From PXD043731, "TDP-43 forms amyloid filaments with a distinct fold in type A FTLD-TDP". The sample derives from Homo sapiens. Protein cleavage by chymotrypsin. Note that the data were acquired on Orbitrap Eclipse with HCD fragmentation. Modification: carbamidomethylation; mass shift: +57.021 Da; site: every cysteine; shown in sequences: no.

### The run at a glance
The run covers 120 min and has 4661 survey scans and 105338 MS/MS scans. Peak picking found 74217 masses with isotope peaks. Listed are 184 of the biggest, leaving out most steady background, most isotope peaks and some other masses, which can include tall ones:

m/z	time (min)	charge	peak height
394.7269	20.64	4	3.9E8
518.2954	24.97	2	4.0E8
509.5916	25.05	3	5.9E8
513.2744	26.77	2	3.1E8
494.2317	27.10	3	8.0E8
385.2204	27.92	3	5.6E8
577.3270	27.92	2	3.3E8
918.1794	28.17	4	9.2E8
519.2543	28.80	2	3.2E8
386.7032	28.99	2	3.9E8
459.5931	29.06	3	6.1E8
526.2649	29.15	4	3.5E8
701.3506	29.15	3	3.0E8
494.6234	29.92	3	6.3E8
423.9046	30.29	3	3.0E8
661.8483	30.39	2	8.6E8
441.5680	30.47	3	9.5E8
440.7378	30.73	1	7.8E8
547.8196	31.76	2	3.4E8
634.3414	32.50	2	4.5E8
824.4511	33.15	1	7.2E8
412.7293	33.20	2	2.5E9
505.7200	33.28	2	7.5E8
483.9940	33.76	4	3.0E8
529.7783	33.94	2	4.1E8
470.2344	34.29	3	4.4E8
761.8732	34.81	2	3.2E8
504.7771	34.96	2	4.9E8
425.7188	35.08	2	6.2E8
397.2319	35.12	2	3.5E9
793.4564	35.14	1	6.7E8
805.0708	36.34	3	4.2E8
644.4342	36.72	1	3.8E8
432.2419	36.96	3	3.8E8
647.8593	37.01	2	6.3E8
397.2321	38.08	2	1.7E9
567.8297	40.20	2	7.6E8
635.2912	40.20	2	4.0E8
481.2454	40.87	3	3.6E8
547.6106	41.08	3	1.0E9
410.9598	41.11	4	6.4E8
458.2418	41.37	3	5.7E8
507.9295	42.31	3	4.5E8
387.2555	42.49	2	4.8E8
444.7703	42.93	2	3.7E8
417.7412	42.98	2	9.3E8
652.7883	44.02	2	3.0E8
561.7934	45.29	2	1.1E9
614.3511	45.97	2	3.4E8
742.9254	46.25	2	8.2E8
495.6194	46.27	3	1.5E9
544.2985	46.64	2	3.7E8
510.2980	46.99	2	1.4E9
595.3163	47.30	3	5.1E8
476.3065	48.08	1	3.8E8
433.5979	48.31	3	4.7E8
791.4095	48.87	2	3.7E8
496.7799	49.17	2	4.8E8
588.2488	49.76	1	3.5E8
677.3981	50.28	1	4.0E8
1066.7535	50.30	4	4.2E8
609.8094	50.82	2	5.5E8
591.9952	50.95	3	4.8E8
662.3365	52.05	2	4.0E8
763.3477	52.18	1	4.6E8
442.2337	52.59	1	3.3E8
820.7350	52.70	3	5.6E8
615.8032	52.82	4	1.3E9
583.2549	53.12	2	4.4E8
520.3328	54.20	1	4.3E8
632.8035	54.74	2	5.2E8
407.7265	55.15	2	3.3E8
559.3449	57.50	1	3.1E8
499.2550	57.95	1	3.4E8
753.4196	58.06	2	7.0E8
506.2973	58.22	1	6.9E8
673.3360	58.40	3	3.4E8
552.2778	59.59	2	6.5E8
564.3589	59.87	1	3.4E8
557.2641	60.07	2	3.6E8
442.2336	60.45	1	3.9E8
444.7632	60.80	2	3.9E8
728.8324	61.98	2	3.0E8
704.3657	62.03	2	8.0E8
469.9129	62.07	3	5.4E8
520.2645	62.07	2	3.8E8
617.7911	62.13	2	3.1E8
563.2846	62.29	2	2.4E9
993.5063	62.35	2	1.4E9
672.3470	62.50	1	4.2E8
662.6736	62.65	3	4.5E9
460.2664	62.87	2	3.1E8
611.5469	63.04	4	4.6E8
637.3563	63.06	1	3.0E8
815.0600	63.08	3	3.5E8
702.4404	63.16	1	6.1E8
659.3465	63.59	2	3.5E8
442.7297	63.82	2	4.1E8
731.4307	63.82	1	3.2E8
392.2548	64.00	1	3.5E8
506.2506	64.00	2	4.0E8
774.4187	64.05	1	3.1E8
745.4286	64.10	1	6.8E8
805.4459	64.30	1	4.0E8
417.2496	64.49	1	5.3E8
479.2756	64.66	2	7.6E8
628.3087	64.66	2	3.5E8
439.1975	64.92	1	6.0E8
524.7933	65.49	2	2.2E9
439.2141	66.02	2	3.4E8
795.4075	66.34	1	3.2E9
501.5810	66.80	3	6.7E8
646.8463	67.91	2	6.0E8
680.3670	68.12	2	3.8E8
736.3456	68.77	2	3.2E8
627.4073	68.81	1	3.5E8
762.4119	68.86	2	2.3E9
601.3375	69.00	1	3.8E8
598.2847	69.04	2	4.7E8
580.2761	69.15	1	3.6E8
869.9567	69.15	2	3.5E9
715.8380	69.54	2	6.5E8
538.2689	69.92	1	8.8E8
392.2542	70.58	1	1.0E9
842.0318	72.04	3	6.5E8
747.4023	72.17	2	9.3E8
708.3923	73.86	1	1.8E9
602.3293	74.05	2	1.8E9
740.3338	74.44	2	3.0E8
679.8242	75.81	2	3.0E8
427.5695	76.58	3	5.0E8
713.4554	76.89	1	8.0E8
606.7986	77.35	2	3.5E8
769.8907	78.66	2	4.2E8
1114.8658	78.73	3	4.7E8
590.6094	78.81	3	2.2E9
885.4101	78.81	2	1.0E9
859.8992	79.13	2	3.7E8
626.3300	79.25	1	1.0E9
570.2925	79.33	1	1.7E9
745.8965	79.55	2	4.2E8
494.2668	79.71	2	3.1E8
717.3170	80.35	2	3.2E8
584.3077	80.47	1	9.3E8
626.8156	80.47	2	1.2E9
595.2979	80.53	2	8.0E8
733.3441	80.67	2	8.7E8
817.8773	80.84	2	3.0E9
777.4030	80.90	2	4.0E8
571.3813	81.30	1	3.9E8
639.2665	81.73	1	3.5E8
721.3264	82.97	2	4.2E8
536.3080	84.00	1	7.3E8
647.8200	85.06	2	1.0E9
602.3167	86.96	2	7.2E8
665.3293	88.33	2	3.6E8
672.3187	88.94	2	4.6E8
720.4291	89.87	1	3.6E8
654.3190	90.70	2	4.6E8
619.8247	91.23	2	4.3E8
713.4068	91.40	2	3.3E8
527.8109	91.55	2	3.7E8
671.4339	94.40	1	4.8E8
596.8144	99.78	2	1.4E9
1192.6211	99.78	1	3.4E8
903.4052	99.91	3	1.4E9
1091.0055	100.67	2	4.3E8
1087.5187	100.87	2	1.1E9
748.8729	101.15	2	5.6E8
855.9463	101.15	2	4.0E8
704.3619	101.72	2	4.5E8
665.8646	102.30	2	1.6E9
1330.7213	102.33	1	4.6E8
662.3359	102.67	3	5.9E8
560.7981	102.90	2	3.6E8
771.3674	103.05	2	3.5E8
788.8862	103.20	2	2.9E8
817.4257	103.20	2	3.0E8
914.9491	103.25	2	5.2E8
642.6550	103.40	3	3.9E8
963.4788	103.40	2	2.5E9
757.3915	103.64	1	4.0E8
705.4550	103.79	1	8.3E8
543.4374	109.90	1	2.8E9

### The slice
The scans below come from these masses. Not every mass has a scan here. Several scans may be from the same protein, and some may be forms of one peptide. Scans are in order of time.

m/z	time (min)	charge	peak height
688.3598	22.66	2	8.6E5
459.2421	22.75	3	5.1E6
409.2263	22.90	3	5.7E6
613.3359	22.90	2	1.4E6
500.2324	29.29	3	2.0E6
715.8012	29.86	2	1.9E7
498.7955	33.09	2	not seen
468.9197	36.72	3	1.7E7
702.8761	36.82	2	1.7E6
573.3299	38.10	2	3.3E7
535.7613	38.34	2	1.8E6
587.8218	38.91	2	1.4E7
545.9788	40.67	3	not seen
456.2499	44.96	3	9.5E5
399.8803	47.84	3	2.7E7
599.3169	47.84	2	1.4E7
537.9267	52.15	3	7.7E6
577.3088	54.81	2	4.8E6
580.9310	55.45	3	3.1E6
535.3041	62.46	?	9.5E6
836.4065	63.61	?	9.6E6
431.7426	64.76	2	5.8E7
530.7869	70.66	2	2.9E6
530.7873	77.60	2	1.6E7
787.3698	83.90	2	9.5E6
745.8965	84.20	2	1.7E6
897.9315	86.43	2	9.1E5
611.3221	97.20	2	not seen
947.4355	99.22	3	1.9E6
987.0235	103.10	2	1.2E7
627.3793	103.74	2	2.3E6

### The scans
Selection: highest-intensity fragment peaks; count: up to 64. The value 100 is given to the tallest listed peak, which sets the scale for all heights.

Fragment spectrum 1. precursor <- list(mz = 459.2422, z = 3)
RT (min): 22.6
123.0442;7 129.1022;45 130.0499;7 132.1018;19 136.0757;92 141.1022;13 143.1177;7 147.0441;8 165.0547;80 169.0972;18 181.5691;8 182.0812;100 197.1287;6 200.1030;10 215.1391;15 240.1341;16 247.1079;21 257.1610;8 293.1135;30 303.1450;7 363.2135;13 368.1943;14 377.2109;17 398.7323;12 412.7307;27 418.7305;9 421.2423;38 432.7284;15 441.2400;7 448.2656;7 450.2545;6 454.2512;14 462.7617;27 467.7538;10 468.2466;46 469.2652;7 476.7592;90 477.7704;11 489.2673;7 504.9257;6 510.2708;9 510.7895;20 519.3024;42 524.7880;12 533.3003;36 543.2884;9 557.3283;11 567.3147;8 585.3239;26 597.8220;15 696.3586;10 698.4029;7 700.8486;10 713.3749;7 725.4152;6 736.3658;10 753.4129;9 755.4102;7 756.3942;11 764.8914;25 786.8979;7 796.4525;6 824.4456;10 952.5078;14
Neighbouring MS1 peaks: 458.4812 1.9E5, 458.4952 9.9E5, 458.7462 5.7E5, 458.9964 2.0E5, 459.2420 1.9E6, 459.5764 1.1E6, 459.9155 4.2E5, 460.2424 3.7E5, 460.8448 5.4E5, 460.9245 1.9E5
Match: YRKHPAAQLEY
Confidence in the match: 0.99
Protein: Malonate--CoA ligase ACSF3, mitochondrial (ACSF3, Q4G176)
Identified fragments:
182.08,y1
448.27,b3
585.32,b4
753.41,b6
377.21,b6++
824.45,b7
412.73,b7++
952.51,b8
476.76,b8++
533.30,b9++
597.82,b10++
293.11,y2-H2O
303.15,b2-NH3
567.31,b4-H2O
467.75,b8-H2O++
468.25,b8-NH3++
524.79,b9-NH3++
557.33,a4
725.42,a6
796.45,a7
141.10,internal-PA-CO
169.10,internal-PA
200.10,internal-AQ
240.13,internal-PAA
363.21,internal-KHP
368.19,internal-PAAQ
136.08,Y immonium

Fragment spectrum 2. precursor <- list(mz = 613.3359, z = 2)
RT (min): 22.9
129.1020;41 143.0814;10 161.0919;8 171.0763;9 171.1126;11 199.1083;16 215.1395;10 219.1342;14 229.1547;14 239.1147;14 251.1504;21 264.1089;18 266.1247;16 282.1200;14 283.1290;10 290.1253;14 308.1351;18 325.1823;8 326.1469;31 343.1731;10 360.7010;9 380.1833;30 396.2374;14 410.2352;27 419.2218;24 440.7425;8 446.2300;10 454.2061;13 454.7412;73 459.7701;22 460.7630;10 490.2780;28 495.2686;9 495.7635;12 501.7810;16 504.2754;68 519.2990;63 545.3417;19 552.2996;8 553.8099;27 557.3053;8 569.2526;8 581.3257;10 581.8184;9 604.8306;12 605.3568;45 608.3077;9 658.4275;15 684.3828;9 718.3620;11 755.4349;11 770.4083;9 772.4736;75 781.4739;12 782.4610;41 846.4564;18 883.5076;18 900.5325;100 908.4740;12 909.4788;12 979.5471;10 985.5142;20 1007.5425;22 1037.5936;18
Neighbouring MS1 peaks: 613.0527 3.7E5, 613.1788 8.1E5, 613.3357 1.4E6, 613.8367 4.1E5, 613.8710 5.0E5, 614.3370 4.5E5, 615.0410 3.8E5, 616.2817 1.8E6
Match: STHQNIRAVVT
Confidence in the match: 0.99
Protein: Malonate--CoA ligase ACSF3, mitochondrial (ACSF3, Q4G176)
Identified fragments:
219.13,y2
545.34,y5
658.43,y6
772.47,y7
900.53,y8
1037.59,y9
519.30,y9++
326.15,b3
454.21,b4
419.22,b7++
908.47,b8
454.74,b8++
1007.54,b9
504.28,b9++
553.81,b10++
883.51,y8-NH3
171.08,b2-H2O
308.14,b3-H2O
446.23,b8-NH3++
495.27,b9-H2O++
495.76,b9-NH3++
161.09,a2
979.55,a9
604.83,prec-NH3++
171.11,internal-AV
239.11,internal-TH
266.12,internal-HQ
909.48,b8 M+1

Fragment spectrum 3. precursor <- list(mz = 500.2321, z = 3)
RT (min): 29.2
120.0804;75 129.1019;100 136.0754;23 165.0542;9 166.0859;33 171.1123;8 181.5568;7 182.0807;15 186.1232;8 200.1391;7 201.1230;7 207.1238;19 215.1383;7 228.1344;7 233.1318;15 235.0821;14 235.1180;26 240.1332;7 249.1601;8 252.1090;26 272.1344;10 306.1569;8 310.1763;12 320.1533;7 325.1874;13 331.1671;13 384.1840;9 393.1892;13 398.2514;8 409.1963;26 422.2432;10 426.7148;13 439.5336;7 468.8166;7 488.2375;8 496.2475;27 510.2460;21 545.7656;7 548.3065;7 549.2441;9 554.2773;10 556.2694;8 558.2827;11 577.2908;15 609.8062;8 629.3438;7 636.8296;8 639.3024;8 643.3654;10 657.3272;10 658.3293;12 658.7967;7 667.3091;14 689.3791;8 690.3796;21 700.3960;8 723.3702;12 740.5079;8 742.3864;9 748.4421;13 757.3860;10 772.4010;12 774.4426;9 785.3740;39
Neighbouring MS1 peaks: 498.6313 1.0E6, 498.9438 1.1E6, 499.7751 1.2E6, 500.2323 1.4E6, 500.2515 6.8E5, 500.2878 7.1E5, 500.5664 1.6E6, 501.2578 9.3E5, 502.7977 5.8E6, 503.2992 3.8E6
Match: DRHFTQPHAQDF
Confidence in the match: 0.99
Protein: Malonate--CoA ligase ACSF3, mitochondrial (ACSF3, Q4G176)
Identified fragments:
166.09,y1
272.13,b2
409.20,b3
556.27,b4
785.37,b6
393.19,b6++
510.25,b8++
545.77,b9++
667.31,b11++
639.30,b5-H2O
320.15,b5-H2O++
384.18,b6-H2O++
658.80,b11-NH3++
306.16,internal-PHA
549.24,internal-PHAQD
120.08,F immonium

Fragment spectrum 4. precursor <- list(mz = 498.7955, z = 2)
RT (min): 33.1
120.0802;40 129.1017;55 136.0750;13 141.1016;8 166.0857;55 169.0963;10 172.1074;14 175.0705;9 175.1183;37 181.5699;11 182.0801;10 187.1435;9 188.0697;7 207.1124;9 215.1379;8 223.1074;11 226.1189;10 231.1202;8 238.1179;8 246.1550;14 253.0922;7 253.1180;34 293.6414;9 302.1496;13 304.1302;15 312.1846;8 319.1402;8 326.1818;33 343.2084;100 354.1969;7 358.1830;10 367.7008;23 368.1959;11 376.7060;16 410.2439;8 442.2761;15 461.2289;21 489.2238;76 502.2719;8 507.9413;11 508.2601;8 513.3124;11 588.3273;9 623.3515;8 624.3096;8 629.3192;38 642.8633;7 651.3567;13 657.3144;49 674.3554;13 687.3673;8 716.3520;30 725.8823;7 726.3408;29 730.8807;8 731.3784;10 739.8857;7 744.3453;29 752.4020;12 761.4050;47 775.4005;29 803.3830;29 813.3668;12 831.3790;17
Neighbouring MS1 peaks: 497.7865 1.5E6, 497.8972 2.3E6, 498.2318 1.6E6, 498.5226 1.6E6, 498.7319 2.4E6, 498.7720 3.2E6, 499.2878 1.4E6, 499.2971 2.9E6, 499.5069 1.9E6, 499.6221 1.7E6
Match: KNITGHTLL
Confidence in the match: 0.60
Protein: Malonate--CoA ligase ACSF3, mitochondrial (ACSF3, Q4G176), if the peptide is right
Identified fragments:
651.36,b6
326.18,b6++
752.40,b7
376.71,b7++
623.35,y6-H2O
312.18,y6-H2O++
226.12,b2-NH3
367.70,b7-H2O++
368.20,b7-NH3++

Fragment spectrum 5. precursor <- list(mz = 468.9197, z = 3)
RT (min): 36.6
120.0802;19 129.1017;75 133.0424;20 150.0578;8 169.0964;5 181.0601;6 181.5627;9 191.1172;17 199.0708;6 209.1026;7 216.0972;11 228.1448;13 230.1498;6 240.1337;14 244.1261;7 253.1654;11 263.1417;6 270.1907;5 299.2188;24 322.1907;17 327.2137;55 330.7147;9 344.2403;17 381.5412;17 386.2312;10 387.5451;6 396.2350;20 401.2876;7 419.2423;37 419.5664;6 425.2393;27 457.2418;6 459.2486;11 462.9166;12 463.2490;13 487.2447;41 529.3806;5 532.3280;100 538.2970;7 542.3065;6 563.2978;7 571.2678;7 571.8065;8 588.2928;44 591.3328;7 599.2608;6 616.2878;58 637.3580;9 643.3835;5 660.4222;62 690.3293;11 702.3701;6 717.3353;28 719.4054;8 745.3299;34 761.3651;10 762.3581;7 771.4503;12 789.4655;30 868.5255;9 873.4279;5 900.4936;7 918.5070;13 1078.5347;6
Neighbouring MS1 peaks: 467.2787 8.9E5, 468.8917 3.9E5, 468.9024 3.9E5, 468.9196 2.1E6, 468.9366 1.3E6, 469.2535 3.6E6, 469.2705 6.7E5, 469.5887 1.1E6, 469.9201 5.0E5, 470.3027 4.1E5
Match: RAVCEEKIRLM
Confidence in the match: 0.99
Protein: Malonate--CoA ligase ACSF3, mitochondrial (ACSF3, Q4G176)
Identified fragments:
150.06,y1
263.14,y2
419.24,y3
532.33,y4
660.42,y5
330.71,y5++
789.47,y6
918.51,y7
1078.53,y8
228.14,b2
327.21,b3
487.24,b4
244.13,b4++
616.29,b5
745.33,b6
873.43,b7
571.81,b9++
771.45,y6-H2O
386.23,y6-H2O++
900.49,y7-H2O
599.26,b5-NH3
563.30,b9-NH3++
299.22,a3
459.25,a4
588.29,a5
717.34,a6
462.92,prec-H2O+++
463.25,prec-NH3+++
270.19,internal-IR
133.04,C(cam) immonium

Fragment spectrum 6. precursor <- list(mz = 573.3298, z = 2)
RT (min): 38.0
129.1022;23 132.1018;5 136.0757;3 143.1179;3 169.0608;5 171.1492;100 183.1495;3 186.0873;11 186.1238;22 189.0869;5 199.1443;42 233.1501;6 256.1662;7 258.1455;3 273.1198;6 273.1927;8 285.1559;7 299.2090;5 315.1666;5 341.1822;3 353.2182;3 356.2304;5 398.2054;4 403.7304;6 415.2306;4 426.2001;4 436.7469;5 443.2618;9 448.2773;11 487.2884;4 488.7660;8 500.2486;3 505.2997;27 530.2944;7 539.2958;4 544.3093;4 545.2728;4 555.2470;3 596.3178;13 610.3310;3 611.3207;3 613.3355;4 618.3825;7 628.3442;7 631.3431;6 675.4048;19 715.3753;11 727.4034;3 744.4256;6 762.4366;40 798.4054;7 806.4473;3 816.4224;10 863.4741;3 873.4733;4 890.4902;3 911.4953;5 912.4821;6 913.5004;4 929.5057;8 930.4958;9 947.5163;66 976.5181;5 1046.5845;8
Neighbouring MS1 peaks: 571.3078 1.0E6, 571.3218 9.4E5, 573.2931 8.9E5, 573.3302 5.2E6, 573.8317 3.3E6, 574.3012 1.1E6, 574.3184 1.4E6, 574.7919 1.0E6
Match: VVGQSGLGKSTL
Confidence in the match: 0.99
Protein: Neuronal-specific septin-3 (SEPTIN3, Q9UH03) (or a close relative)
Identified fragments:
132.10,y1
233.15,y2
448.28,y4
505.30,y5
618.38,y6
675.40,y7
762.44,y8
890.49,y9
947.52,y10
1046.58,y11
199.14,b2
256.17,b3
487.29,y5-H2O
744.43,y8-H2O
873.47,y9-NH3
436.75,y9-H2O++
929.51,y10-H2O
930.50,y10-NH3
171.15,a2
186.09,internal-GQ
186.12,internal-GK
189.09,internal-ST
258.15,internal-SGL
273.12,internal-GQS
285.16,internal-VGQ
299.21,internal-LGK
315.17,internal-SGLG
356.23,internal-GLGK

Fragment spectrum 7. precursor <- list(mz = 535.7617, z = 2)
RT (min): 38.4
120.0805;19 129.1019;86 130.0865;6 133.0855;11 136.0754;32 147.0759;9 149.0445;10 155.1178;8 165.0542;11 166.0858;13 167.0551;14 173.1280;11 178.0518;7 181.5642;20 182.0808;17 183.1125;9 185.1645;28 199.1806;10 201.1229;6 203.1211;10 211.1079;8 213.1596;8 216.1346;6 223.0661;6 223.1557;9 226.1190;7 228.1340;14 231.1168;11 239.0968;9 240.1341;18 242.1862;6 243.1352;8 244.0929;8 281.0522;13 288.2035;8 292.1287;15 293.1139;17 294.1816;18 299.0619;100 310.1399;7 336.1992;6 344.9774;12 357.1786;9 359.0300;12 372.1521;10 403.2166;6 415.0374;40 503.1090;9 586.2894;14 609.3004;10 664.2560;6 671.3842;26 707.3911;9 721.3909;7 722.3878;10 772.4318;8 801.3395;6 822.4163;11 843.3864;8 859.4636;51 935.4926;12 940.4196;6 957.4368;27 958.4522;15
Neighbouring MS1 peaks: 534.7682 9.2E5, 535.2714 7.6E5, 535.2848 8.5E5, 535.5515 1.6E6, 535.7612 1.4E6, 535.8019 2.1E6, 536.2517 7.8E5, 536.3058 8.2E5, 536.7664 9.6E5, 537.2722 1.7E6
Match: INEQYEKF
Confidence in the match: 0.99
Protein: Neuronal-specific septin-3 (SEPTIN3, Q9UH03)
Identified fragments:
166.09,y1
294.18,y2
586.29,y4
843.39,y6
957.44,y7
228.13,b2
357.18,b3
940.42,y7-NH3
211.11,b2-NH3
120.08,F immonium
136.08,Y immonium

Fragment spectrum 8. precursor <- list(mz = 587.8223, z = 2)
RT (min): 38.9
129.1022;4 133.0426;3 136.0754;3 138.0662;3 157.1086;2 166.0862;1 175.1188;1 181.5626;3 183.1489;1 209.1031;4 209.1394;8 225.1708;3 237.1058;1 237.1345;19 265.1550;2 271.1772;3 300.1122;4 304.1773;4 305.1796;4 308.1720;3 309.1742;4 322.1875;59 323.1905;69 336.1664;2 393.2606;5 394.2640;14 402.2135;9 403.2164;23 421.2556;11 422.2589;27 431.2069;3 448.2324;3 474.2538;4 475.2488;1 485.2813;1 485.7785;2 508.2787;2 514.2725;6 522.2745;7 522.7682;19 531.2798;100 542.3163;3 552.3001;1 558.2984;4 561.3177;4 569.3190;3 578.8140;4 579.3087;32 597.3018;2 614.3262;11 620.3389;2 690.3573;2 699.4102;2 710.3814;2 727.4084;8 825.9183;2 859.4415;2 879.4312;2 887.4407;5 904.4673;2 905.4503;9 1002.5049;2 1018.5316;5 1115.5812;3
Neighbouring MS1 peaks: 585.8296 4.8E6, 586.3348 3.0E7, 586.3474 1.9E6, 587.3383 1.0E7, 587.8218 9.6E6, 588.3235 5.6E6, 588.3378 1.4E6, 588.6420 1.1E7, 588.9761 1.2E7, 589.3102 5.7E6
Match: unassigned

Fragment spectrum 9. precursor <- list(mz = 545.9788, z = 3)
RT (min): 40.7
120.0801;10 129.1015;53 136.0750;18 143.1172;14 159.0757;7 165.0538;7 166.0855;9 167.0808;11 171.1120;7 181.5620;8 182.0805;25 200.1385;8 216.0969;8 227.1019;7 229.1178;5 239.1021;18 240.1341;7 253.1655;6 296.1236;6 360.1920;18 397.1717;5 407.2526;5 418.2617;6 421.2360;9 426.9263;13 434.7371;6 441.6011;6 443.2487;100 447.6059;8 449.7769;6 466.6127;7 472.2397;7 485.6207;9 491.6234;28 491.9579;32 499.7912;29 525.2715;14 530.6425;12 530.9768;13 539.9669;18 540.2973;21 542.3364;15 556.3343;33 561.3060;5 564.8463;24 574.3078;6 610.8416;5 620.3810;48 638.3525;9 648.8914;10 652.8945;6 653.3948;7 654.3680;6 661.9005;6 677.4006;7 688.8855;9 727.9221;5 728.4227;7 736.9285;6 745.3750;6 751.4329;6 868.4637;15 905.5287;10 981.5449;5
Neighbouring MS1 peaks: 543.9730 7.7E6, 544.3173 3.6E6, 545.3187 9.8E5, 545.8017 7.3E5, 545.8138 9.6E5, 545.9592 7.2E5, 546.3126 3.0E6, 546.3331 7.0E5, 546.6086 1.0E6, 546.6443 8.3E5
Match: IRGRTSVDIIKTGGY
Confidence in the match: 0.99
Protein: Malonate--CoA ligase ACSF3, mitochondrial (ACSF3, Q4G176)
Identified fragments:
182.08,y1
239.10,y2
296.12,y3
397.17,y4
525.27,y5
638.35,y6
751.43,y7
443.25,b8++
499.79,b9++
556.33,b10++
620.38,b11++
727.92,b14++
253.17,b2-NH3
654.37,b6-NH3
868.46,b8-NH3
434.74,b8-NH3++
981.54,b9-NH3
661.90,b12-H2O++
539.97,prec-H2O+++
540.30,prec-NH3+++
159.08,internal-TG
216.10,internal-TGG
229.12,internal-DI
136.08,Y immonium
728.42,b14++ M+1

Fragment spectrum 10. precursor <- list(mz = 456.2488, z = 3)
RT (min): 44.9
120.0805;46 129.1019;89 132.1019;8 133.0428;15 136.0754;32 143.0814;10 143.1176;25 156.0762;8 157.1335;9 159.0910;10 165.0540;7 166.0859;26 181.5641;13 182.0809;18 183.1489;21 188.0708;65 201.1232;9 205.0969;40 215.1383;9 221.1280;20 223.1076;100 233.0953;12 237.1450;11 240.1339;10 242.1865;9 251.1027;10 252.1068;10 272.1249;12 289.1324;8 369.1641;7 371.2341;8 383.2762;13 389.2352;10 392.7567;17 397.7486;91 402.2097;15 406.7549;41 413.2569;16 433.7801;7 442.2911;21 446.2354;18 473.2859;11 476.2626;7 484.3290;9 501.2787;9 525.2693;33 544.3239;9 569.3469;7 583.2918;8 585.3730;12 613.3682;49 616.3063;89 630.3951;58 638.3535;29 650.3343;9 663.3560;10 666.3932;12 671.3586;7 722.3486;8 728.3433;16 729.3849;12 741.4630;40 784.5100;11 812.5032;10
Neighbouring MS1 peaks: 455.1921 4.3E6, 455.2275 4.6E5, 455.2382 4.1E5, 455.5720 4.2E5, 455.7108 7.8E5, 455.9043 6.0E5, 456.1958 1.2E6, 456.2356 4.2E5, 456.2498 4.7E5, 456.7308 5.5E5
Compared with scan 9, the neutral mass is about 269.19 Da lighter. Shared peaks include that scan's y1, y5 and y6.
Match: GRTSVDIIKTGGY
Confidence in the match: 0.99
Protein: Malonate--CoA ligase ACSF3, mitochondrial (ACSF3, Q4G176)
Identified fragments:
182.08,y1
525.27,y5
638.35,y6
402.21,b4
501.28,b5
616.31,b6
729.38,b7
473.29,a5
136.08,Y immonium

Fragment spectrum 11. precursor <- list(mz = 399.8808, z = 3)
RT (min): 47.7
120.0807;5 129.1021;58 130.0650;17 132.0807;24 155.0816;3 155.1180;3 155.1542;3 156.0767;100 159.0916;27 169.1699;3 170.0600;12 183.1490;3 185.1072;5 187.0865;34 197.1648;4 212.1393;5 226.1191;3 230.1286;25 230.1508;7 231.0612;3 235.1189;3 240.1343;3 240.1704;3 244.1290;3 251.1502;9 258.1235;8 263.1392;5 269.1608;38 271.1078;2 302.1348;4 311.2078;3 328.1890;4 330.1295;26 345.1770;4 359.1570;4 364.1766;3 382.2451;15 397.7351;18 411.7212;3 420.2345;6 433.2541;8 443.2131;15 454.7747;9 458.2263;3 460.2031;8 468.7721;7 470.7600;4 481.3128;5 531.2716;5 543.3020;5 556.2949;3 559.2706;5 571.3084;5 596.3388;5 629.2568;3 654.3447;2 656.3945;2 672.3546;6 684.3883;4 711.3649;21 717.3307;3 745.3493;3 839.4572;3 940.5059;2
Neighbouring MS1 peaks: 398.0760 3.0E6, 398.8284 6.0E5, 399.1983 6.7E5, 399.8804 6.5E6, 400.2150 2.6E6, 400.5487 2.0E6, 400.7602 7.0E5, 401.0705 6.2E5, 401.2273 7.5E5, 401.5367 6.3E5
Match: AWTKDDVILH
Confidence in the match: 0.99
Protein: Malonate--CoA ligase ACSF3, mitochondrial (ACSF3, Q4G176)
Identified fragments:
156.08,y1
269.16,y2
382.25,y3
481.31,y4
596.34,y5
711.36,y6
839.46,y7
420.23,y7++
940.51,y8
470.76,y8++
258.12,b2
251.15,y2-H2O
411.72,y7-NH3++
230.13,a2
212.14,internal-TK-H2O
230.15,internal-TK
231.06,internal-DD
244.13,internal-KD
328.19,internal-DVI
330.13,internal-DDV
345.18,internal-TKD
359.16,internal-KDD
443.21,internal-DDVI
458.23,internal-KDDV
460.20,internal-TKDD
159.09,W immonium

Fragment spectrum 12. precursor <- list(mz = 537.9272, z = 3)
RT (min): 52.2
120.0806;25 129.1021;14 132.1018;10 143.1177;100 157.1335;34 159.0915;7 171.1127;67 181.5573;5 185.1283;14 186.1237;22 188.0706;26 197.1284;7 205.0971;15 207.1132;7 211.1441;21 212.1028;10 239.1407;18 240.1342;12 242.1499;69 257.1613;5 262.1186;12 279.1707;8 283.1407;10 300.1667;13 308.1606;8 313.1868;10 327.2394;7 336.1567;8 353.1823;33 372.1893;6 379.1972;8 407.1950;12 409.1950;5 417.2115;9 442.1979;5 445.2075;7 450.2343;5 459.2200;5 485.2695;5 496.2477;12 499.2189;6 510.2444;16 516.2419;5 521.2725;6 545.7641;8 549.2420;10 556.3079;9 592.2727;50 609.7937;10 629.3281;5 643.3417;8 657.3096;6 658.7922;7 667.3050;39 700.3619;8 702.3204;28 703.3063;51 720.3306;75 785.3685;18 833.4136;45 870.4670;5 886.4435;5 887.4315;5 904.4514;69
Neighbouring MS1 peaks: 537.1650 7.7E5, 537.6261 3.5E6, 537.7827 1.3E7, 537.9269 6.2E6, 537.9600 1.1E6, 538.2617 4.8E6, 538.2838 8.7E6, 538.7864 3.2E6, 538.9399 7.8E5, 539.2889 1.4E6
Against scan 3, the neutral mass is about 113.09 Da heavier. The peaks in common include that scan's b3, b6, b8++, b9++ and b11++. Moved by the same mass: that scan's y1 to 279.17 (y2 here).
Match: DRHFTQPHAQDFL
Confidence in the match: 0.90
Protein: Malonate--CoA ligase ACSF3, mitochondrial (ACSF3, Q4G176)
Identified fragments:
132.10,y1
279.17,y2
409.20,b3
657.31,b5
785.37,b6
510.24,b8++
545.76,b9++
609.79,b10++
667.31,b11++
658.79,b11-NH3++
120.08,F immonium
Looks chimeric with: GIAIQKDSGW (2+), giving b2 171.11, y1 205.10, b3 242.15, y2 262.12, y5 592.27, y6 720.33, y7 833.41, b9 870.47, y8 904.45

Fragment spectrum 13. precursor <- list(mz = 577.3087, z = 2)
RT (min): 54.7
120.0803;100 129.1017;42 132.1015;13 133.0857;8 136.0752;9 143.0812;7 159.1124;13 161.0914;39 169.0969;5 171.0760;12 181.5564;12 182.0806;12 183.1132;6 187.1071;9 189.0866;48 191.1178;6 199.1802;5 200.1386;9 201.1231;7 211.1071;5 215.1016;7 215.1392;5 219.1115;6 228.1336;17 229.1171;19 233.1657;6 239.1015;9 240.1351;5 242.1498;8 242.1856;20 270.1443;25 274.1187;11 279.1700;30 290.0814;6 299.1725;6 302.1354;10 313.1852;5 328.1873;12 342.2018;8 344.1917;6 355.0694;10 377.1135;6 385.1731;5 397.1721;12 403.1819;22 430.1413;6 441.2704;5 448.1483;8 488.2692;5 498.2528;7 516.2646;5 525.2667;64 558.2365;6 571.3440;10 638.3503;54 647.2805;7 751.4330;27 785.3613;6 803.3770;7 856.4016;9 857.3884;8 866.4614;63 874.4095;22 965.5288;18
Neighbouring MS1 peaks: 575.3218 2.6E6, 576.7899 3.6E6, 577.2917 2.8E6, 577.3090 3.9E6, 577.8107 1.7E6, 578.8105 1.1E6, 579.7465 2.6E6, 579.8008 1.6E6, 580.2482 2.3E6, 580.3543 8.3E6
Against scan 10, this peptide measures about 213.12 Da lighter. Recurring here: scan 10's y1, y5 and y6. Shifted by that mass: scan 10's b4 to 189.09 (b2 here), b6 to 403.18 (b4 here), b7 to 516.26 (b5 here).
Match: TSVDIIKTGGY
Confidence in the match: 0.99
Protein: Malonate--CoA ligase ACSF3, mitochondrial (ACSF3, Q4G176)
Identified fragments:
182.08,y1
239.10,y2
397.17,y4
525.27,y5
638.35,y6
751.43,y7
866.46,y8
965.53,y9
189.09,b2
403.18,b4
516.26,b5
171.08,b2-H2O
270.14,b3-H2O
385.17,b4-H2O
498.25,b5-H2O
161.09,a2
488.27,a5
159.11,internal-SV-CO
169.10,internal-SV-H2O
187.11,internal-SV
201.12,internal-DI-CO
215.10,internal-VD
229.12,internal-DI
242.19,internal-IK
302.14,internal-SVD
328.19,internal-VDI
342.20,internal-DII
344.19,internal-KTGG
441.27,internal-VDII
136.08,Y immonium

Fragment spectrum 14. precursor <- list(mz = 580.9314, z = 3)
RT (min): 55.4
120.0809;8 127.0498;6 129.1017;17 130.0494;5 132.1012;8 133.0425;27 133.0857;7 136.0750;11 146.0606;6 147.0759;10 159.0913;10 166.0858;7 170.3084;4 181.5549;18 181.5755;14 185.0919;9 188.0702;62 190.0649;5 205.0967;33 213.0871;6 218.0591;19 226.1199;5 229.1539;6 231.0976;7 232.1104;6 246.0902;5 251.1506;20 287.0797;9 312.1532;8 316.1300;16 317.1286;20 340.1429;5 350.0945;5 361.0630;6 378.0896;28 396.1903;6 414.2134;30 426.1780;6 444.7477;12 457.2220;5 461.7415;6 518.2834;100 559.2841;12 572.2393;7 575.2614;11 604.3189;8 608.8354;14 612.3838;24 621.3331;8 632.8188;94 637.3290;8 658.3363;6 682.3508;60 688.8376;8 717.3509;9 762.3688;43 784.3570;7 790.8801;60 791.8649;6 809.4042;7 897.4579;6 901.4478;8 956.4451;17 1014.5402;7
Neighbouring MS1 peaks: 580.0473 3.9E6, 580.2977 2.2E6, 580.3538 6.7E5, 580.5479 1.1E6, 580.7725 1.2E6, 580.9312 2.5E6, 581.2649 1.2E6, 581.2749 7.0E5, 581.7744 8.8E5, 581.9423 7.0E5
Match: CGCVGGDLREERVSF
Confidence in the match: 0.99
Protein: Malonate--CoA ligase ACSF3, mitochondrial (ACSF3, Q4G176)
Identified fragments:
166.09,y1
637.33,y5
461.74,y7++
518.28,y8++
632.82,y11++
682.35,y12++
762.37,y13++
790.88,y14++
218.06,b2
378.09,b3
133.04,a1
190.06,a2
350.09,a3
575.26,prec-NH3+++
317.13,internal-GCV
120.08,F immonium

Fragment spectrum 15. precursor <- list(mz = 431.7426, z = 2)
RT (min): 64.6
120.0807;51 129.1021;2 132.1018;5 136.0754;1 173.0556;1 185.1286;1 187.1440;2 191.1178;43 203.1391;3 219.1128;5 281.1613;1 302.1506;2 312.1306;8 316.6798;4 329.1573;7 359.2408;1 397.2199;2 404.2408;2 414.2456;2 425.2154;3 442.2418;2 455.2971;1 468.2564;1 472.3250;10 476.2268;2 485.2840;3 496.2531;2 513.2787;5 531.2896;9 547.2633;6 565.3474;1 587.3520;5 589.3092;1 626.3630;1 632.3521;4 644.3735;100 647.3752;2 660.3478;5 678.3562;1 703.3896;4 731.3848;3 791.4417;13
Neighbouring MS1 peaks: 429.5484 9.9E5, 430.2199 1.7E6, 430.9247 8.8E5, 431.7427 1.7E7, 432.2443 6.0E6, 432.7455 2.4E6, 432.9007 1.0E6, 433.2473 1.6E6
Match: AFGDRIAL
Confidence in the match: 0.99
Protein: Malonate--CoA ligase ACSF3, mitochondrial (ACSF3, Q4G176)
Identified fragments:
132.10,y1
203.14,y2
472.33,y4
587.35,y5
644.37,y6
791.44,y7
219.11,b2
547.26,b5
660.35,b6
731.38,b7
185.13,y2-H2O
455.30,y4-NH3
626.36,y6-H2O
191.12,a2
632.35,a6
703.39,a7
173.06,internal-GD
329.16,internal-GDR
442.24,internal-GDRI
476.23,internal-FGDR
120.08,F immonium

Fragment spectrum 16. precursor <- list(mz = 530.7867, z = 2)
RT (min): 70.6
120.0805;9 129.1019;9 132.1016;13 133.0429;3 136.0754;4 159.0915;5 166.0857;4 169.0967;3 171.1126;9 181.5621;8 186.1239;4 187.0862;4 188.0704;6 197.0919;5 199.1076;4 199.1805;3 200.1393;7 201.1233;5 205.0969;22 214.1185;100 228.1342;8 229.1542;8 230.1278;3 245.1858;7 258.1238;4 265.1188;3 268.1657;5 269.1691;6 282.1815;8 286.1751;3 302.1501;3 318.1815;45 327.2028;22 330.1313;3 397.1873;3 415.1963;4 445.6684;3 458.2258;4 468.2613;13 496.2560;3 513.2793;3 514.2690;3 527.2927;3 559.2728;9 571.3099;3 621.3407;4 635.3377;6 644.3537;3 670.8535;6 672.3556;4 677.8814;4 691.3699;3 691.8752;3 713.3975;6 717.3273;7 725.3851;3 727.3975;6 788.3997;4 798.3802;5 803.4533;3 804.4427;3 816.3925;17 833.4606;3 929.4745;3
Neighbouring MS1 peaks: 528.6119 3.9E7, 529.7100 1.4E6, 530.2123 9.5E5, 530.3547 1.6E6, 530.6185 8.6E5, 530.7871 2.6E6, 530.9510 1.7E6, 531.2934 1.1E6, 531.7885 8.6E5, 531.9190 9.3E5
Compared with scan 11, this peptide measures about 137.06 Da lighter. The peaks in common include scan 11's b2. Shifted by that mass: scan 11's y2 to 132.10 (y1 here), y3 to 245.19 (y2 here), y8 to 803.45 (y7 here).
Match: AWTKDDVIL
Confidence in the match: 0.65
Protein: Malonate--CoA ligase ACSF3, mitochondrial (ACSF3, Q4G176), if the peptide is right
Identified fragments:
132.10,y1
245.19,y2
803.45,y7
258.12,b2
717.33,b6
816.39,b7
929.47,b8
798.38,b7-H2O
230.13,a2
788.40,a7
159.09,W immonium

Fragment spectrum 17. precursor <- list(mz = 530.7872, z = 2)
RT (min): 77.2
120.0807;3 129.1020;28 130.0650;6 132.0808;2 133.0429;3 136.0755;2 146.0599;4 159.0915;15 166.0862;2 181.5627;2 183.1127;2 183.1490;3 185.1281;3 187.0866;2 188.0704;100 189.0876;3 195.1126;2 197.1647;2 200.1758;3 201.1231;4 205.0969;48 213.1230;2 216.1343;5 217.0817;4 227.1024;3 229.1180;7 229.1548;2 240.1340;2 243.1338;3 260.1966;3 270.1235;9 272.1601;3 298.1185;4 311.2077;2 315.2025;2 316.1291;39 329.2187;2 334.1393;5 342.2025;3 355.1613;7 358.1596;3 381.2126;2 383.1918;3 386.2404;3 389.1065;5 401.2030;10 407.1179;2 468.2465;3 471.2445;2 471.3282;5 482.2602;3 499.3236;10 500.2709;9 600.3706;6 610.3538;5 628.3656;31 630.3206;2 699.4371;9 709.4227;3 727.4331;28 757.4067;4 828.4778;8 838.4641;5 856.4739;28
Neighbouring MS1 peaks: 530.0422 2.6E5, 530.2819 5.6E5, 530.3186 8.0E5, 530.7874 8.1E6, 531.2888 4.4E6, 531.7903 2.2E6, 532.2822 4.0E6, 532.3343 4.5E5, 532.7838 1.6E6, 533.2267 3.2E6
Match: KVSALEVEW
Confidence in the match: 0.99
Protein: Malonate--CoA ligase ACSF3, mitochondrial (ACSF3, Q4G176)
Identified fragments:
205.10,y1
334.14,y2
315.20,b3
386.24,b4
499.32,b5
628.37,b6
727.43,b7
856.47,b8
187.09,y1-H2O
316.13,y2-H2O
610.35,b6-H2O
709.42,b7-H2O
838.46,b8-H2O
200.18,a2
471.33,a5
600.37,a6
699.44,a7
828.48,a8
185.13,internal-AL
201.12,internal-EV-CO
229.12,internal-EV
243.13,internal-LE
272.16,internal-SAL
342.20,internal-LEV
358.16,internal-EVE
401.20,internal-SALE
471.24,internal-LEVE
159.09,W immonium

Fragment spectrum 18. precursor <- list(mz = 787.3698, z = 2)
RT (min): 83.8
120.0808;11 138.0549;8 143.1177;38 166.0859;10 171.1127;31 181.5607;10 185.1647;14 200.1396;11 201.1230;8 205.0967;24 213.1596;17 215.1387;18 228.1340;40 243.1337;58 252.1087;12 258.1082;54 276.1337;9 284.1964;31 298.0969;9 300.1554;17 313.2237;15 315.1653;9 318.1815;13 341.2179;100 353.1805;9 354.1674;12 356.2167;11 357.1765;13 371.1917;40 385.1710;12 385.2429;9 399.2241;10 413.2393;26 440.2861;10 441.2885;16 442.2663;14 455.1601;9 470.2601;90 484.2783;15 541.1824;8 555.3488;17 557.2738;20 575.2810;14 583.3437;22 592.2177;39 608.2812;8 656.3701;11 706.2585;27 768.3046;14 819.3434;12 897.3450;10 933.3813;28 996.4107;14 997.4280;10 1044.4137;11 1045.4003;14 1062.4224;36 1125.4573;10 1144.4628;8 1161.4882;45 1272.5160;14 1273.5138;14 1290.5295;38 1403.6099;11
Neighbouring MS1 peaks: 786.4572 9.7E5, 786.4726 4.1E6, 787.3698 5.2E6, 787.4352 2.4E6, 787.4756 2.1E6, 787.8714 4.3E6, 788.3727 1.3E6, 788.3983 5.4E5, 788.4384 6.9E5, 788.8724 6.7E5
Match: GIIEVENLNHCEF
Confidence in the match: 0.99
Protein: Neuronal-specific septin-3 (SEPTIN3, Q9UH03)
Identified fragments:
166.09,y1
455.16,y3
592.22,y4
706.26,y5
819.34,y6
933.38,y7
1062.42,y8
1161.49,y9
1290.53,y10
1403.61,y11
171.11,b2
284.20,b3
413.24,b4
1044.41,y8-H2O
1045.40,y8-NH3
1144.46,y9-NH3
1272.52,y10-H2O
1273.51,y10-NH3
143.12,a2
385.24,a4
356.22,internal-IIE
357.18,internal-ENL
541.18,internal-NHCE
120.08,F immonium

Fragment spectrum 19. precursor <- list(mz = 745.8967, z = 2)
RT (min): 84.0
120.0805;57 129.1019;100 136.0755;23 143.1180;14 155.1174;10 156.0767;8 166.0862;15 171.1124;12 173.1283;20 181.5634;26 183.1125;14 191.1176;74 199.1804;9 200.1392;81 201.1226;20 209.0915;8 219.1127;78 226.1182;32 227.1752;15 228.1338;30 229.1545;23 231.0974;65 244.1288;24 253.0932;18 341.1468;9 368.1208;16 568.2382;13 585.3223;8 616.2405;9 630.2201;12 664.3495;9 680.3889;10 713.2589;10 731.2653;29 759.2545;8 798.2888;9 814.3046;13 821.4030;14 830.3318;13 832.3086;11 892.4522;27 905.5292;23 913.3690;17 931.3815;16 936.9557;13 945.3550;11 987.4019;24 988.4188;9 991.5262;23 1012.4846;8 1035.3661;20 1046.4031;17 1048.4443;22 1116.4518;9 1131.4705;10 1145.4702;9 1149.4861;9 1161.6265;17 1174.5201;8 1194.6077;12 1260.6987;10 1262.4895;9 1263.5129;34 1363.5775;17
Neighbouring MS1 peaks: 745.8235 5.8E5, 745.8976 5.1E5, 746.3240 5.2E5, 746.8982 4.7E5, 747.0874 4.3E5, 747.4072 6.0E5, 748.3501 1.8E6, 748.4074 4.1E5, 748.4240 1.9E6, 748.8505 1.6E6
Match: AHPSITDVAVIGVPD
Confidence in the match: 0.80
Protein: Malonate--CoA ligase ACSF3, mitochondrial (ACSF3, Q4G176), if the peptide is right
Identified fragments:
231.10,y2
892.45,b9
991.53,b10
1161.63,b12
1260.70,b13

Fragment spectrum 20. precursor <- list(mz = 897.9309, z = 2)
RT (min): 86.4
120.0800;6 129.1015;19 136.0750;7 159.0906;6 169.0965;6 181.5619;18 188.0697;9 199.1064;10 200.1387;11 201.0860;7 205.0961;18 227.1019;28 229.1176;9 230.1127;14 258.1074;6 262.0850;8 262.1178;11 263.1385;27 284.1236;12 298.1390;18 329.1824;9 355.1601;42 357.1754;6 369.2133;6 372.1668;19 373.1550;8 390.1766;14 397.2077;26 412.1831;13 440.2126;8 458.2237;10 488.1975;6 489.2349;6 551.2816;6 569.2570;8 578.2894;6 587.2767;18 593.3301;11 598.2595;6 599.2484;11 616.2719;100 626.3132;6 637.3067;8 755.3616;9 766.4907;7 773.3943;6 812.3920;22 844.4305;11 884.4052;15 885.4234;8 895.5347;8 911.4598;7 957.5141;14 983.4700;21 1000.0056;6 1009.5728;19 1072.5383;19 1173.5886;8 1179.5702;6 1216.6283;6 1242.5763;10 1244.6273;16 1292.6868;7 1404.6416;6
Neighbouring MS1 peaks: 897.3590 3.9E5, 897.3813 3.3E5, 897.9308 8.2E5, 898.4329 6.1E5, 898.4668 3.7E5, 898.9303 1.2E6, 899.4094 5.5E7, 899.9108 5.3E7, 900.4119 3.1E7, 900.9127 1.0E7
Match: TGAVEEPAEVPVPEQGW
Confidence in the match: 0.99
Protein: Malonate--CoA ligase ACSF3, mitochondrial (ACSF3, Q4G176)
Identified fragments:
205.10,y1
262.12,y2
390.18,y3
616.27,y5
812.39,y7
911.46,y8
230.11,b3
329.18,b4
458.22,b5
755.36,b8
884.41,b9
983.47,b10
1179.57,b12
372.17,y3-H2O
373.16,y3-NH3
598.26,y5-H2O
599.25,y5-NH3
440.21,b5-H2O
569.26,b6-H2O
298.14,internal-EPA
355.16,internal-PEQ
357.18,internal-GAVE
397.21,internal-PAEV
412.18,internal-PEQG
551.28,internal-PVPEQ
593.33,internal-PAEVPV
159.09,W immonium

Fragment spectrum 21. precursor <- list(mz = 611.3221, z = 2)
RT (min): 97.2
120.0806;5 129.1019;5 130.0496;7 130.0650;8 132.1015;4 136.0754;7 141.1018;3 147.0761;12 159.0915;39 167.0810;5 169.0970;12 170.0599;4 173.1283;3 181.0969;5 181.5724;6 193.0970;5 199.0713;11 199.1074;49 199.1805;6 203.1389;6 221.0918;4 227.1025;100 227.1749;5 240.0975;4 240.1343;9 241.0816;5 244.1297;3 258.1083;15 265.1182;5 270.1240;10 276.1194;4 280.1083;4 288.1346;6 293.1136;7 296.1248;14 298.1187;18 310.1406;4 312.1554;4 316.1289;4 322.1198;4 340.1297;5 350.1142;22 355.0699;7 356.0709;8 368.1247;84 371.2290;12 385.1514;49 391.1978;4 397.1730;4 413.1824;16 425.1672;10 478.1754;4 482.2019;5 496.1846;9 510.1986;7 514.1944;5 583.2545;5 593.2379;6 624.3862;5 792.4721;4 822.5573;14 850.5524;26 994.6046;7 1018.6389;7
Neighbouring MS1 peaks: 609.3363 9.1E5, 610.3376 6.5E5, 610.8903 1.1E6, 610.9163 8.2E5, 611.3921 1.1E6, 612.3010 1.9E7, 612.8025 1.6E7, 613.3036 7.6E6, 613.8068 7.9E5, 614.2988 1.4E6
Match: GYIGIDTIIEQ
Confidence in the match: 0.40
Protein: Neuronal-specific septin-3 (SEPTIN3, Q9UH03), if the peptide is right
Identified fragments:
147.08,y1
276.12,y2
221.09,b2
391.20,b4
130.05,y1-NH3
258.11,y2-H2O
193.10,a2
136.08,Y immonium

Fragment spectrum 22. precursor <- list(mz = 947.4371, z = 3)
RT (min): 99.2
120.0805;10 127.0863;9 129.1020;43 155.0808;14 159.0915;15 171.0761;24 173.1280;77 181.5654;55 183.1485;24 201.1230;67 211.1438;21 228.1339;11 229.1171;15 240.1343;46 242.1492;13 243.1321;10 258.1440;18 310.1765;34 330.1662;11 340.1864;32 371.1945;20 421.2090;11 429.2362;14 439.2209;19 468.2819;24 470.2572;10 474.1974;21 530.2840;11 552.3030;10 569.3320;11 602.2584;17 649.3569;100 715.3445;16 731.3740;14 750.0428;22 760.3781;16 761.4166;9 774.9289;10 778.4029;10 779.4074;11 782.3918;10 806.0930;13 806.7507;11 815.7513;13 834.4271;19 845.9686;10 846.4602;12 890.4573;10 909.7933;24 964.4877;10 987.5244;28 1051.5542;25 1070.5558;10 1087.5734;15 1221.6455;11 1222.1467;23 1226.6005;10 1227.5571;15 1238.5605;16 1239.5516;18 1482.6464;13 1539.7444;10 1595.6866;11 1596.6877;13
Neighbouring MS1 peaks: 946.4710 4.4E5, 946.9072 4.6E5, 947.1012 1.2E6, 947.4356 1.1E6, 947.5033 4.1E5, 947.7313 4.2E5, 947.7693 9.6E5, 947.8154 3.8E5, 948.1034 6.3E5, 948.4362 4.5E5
Match: TVIDTPGFGDQINNENCWEPIEKY via the M+1 peak
Confidence in the match: 0.90
Protein: Neuronal-specific septin-3 (SEPTIN3, Q9UH03)
Identified fragments:
310.18,y2
439.22,y3
552.30,y4
649.36,y5
778.40,y6
964.49,y7
1238.56,y9
1595.69,y12
201.12,b2
429.24,b4
530.28,b5
421.21,y3-H2O
1226.60,b12-H2O
173.13,a2
330.17,internal-IDT
340.19,internal-EPI
468.28,internal-PIEK
474.20,internal-PGFGD
602.26,internal-PGFGDQ
120.08,F immonium
159.09,W immonium
779.41,y6 M+1
1596.69,y12 M+1

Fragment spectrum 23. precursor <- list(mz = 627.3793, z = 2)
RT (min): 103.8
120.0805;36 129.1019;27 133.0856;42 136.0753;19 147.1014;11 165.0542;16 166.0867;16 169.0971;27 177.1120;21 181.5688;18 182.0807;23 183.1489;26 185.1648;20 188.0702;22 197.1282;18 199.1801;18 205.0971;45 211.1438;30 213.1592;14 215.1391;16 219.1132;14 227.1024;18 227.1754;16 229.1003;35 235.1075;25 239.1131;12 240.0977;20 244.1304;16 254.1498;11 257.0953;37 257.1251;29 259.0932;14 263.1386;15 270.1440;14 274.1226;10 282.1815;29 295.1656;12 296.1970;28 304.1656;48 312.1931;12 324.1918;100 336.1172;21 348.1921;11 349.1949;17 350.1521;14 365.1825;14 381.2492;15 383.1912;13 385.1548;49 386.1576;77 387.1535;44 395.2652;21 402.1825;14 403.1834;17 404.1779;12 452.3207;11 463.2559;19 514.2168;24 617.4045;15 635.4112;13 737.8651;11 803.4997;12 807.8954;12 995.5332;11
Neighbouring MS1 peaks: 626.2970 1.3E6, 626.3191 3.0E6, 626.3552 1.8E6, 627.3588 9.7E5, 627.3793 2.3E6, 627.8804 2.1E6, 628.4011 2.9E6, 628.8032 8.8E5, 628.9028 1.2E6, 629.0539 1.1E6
Match: GVPLLPLTPAIY
Confidence in the match: 0.90
Protein: Malonate--CoA ligase ACSF3, mitochondrial (ACSF3, Q4G176)
Identified fragments:
182.08,y1
295.17,y2
463.26,y4
254.15,b3
348.19,y3-H2O
129.10,a2
136.08,Y immonium

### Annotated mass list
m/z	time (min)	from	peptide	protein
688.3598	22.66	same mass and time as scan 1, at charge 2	YRKHPAAQLEY	ACSF3
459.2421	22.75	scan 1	YRKHPAAQLEY	ACSF3
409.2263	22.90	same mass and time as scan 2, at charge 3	STHQNIRAVVT	ACSF3
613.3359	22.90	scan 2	STHQNIRAVVT	ACSF3
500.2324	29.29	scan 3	DRHFTQPHAQDF	ACSF3
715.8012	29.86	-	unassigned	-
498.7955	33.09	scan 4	KNITGHTLL (uncertain)	ACSF3, if the peptide is right
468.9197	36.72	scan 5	RAVCEEKIRLM	ACSF3
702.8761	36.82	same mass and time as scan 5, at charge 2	RAVCEEKIRLM	ACSF3
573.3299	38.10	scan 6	VVGQSGLGKSTL	SEPTIN3 (or a close relative)
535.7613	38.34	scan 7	INEQYEKF	SEPTIN3
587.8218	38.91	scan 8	unassigned	-
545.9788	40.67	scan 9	IRGRTSVDIIKTGGY	ACSF3
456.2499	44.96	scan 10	GRTSVDIIKTGGY	ACSF3
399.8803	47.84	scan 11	AWTKDDVILH	ACSF3
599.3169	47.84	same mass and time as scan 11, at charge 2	AWTKDDVILH	ACSF3
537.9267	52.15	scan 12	DRHFTQPHAQDFL	ACSF3
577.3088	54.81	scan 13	TSVDIIKTGGY	ACSF3
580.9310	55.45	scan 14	CGCVGGDLREERVSF	ACSF3
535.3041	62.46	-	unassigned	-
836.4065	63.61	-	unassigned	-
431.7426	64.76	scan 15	AFGDRIAL	ACSF3
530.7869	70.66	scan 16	AWTKDDVIL (uncertain)	ACSF3, if the peptide is right
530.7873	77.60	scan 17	KVSALEVEW	ACSF3
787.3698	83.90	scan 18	GIIEVENLNHCEF	SEPTIN3
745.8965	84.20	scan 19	AHPSITDVAVIGVPD (uncertain)	ACSF3, if the peptide is right
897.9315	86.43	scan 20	TGAVEEPAEVPVPEQGW	ACSF3
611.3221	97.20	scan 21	GYIGIDTIIEQ (only a guess)	SEPTIN3, if the peptide is right
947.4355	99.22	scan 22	TVIDTPGFGDQINNENCWEPIEKY via the M+1 peak	SEPTIN3
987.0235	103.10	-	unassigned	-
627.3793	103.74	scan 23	GVPLLPLTPAIY	ACSF3

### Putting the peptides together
- Scans 1, 2, 3, 5, 9, 10, 11, 12, 13, 14, 15, 17, 20 and 23: 14 peptides of Malonate--CoA ligase ACSF3, mitochondrial (ACSF3, Q4G176). These scans cover residues 52-59, 86-100, 126-136, 164-192, 214-224, 231-240, 305-328 and 468-491 of its 576 residues. Scans 4, 16 and 19 may belong here too.
- Scans 6, 7, 18 and 22: 4 peptides of Neuronal-specific septin-3 (SEPTIN3, Q9UH03). These scans cover residues 66-77, 122-153 and 285-297 of its 358 residues. 1 of the peptides could also come from a close relative. Scan 21 may belong here too.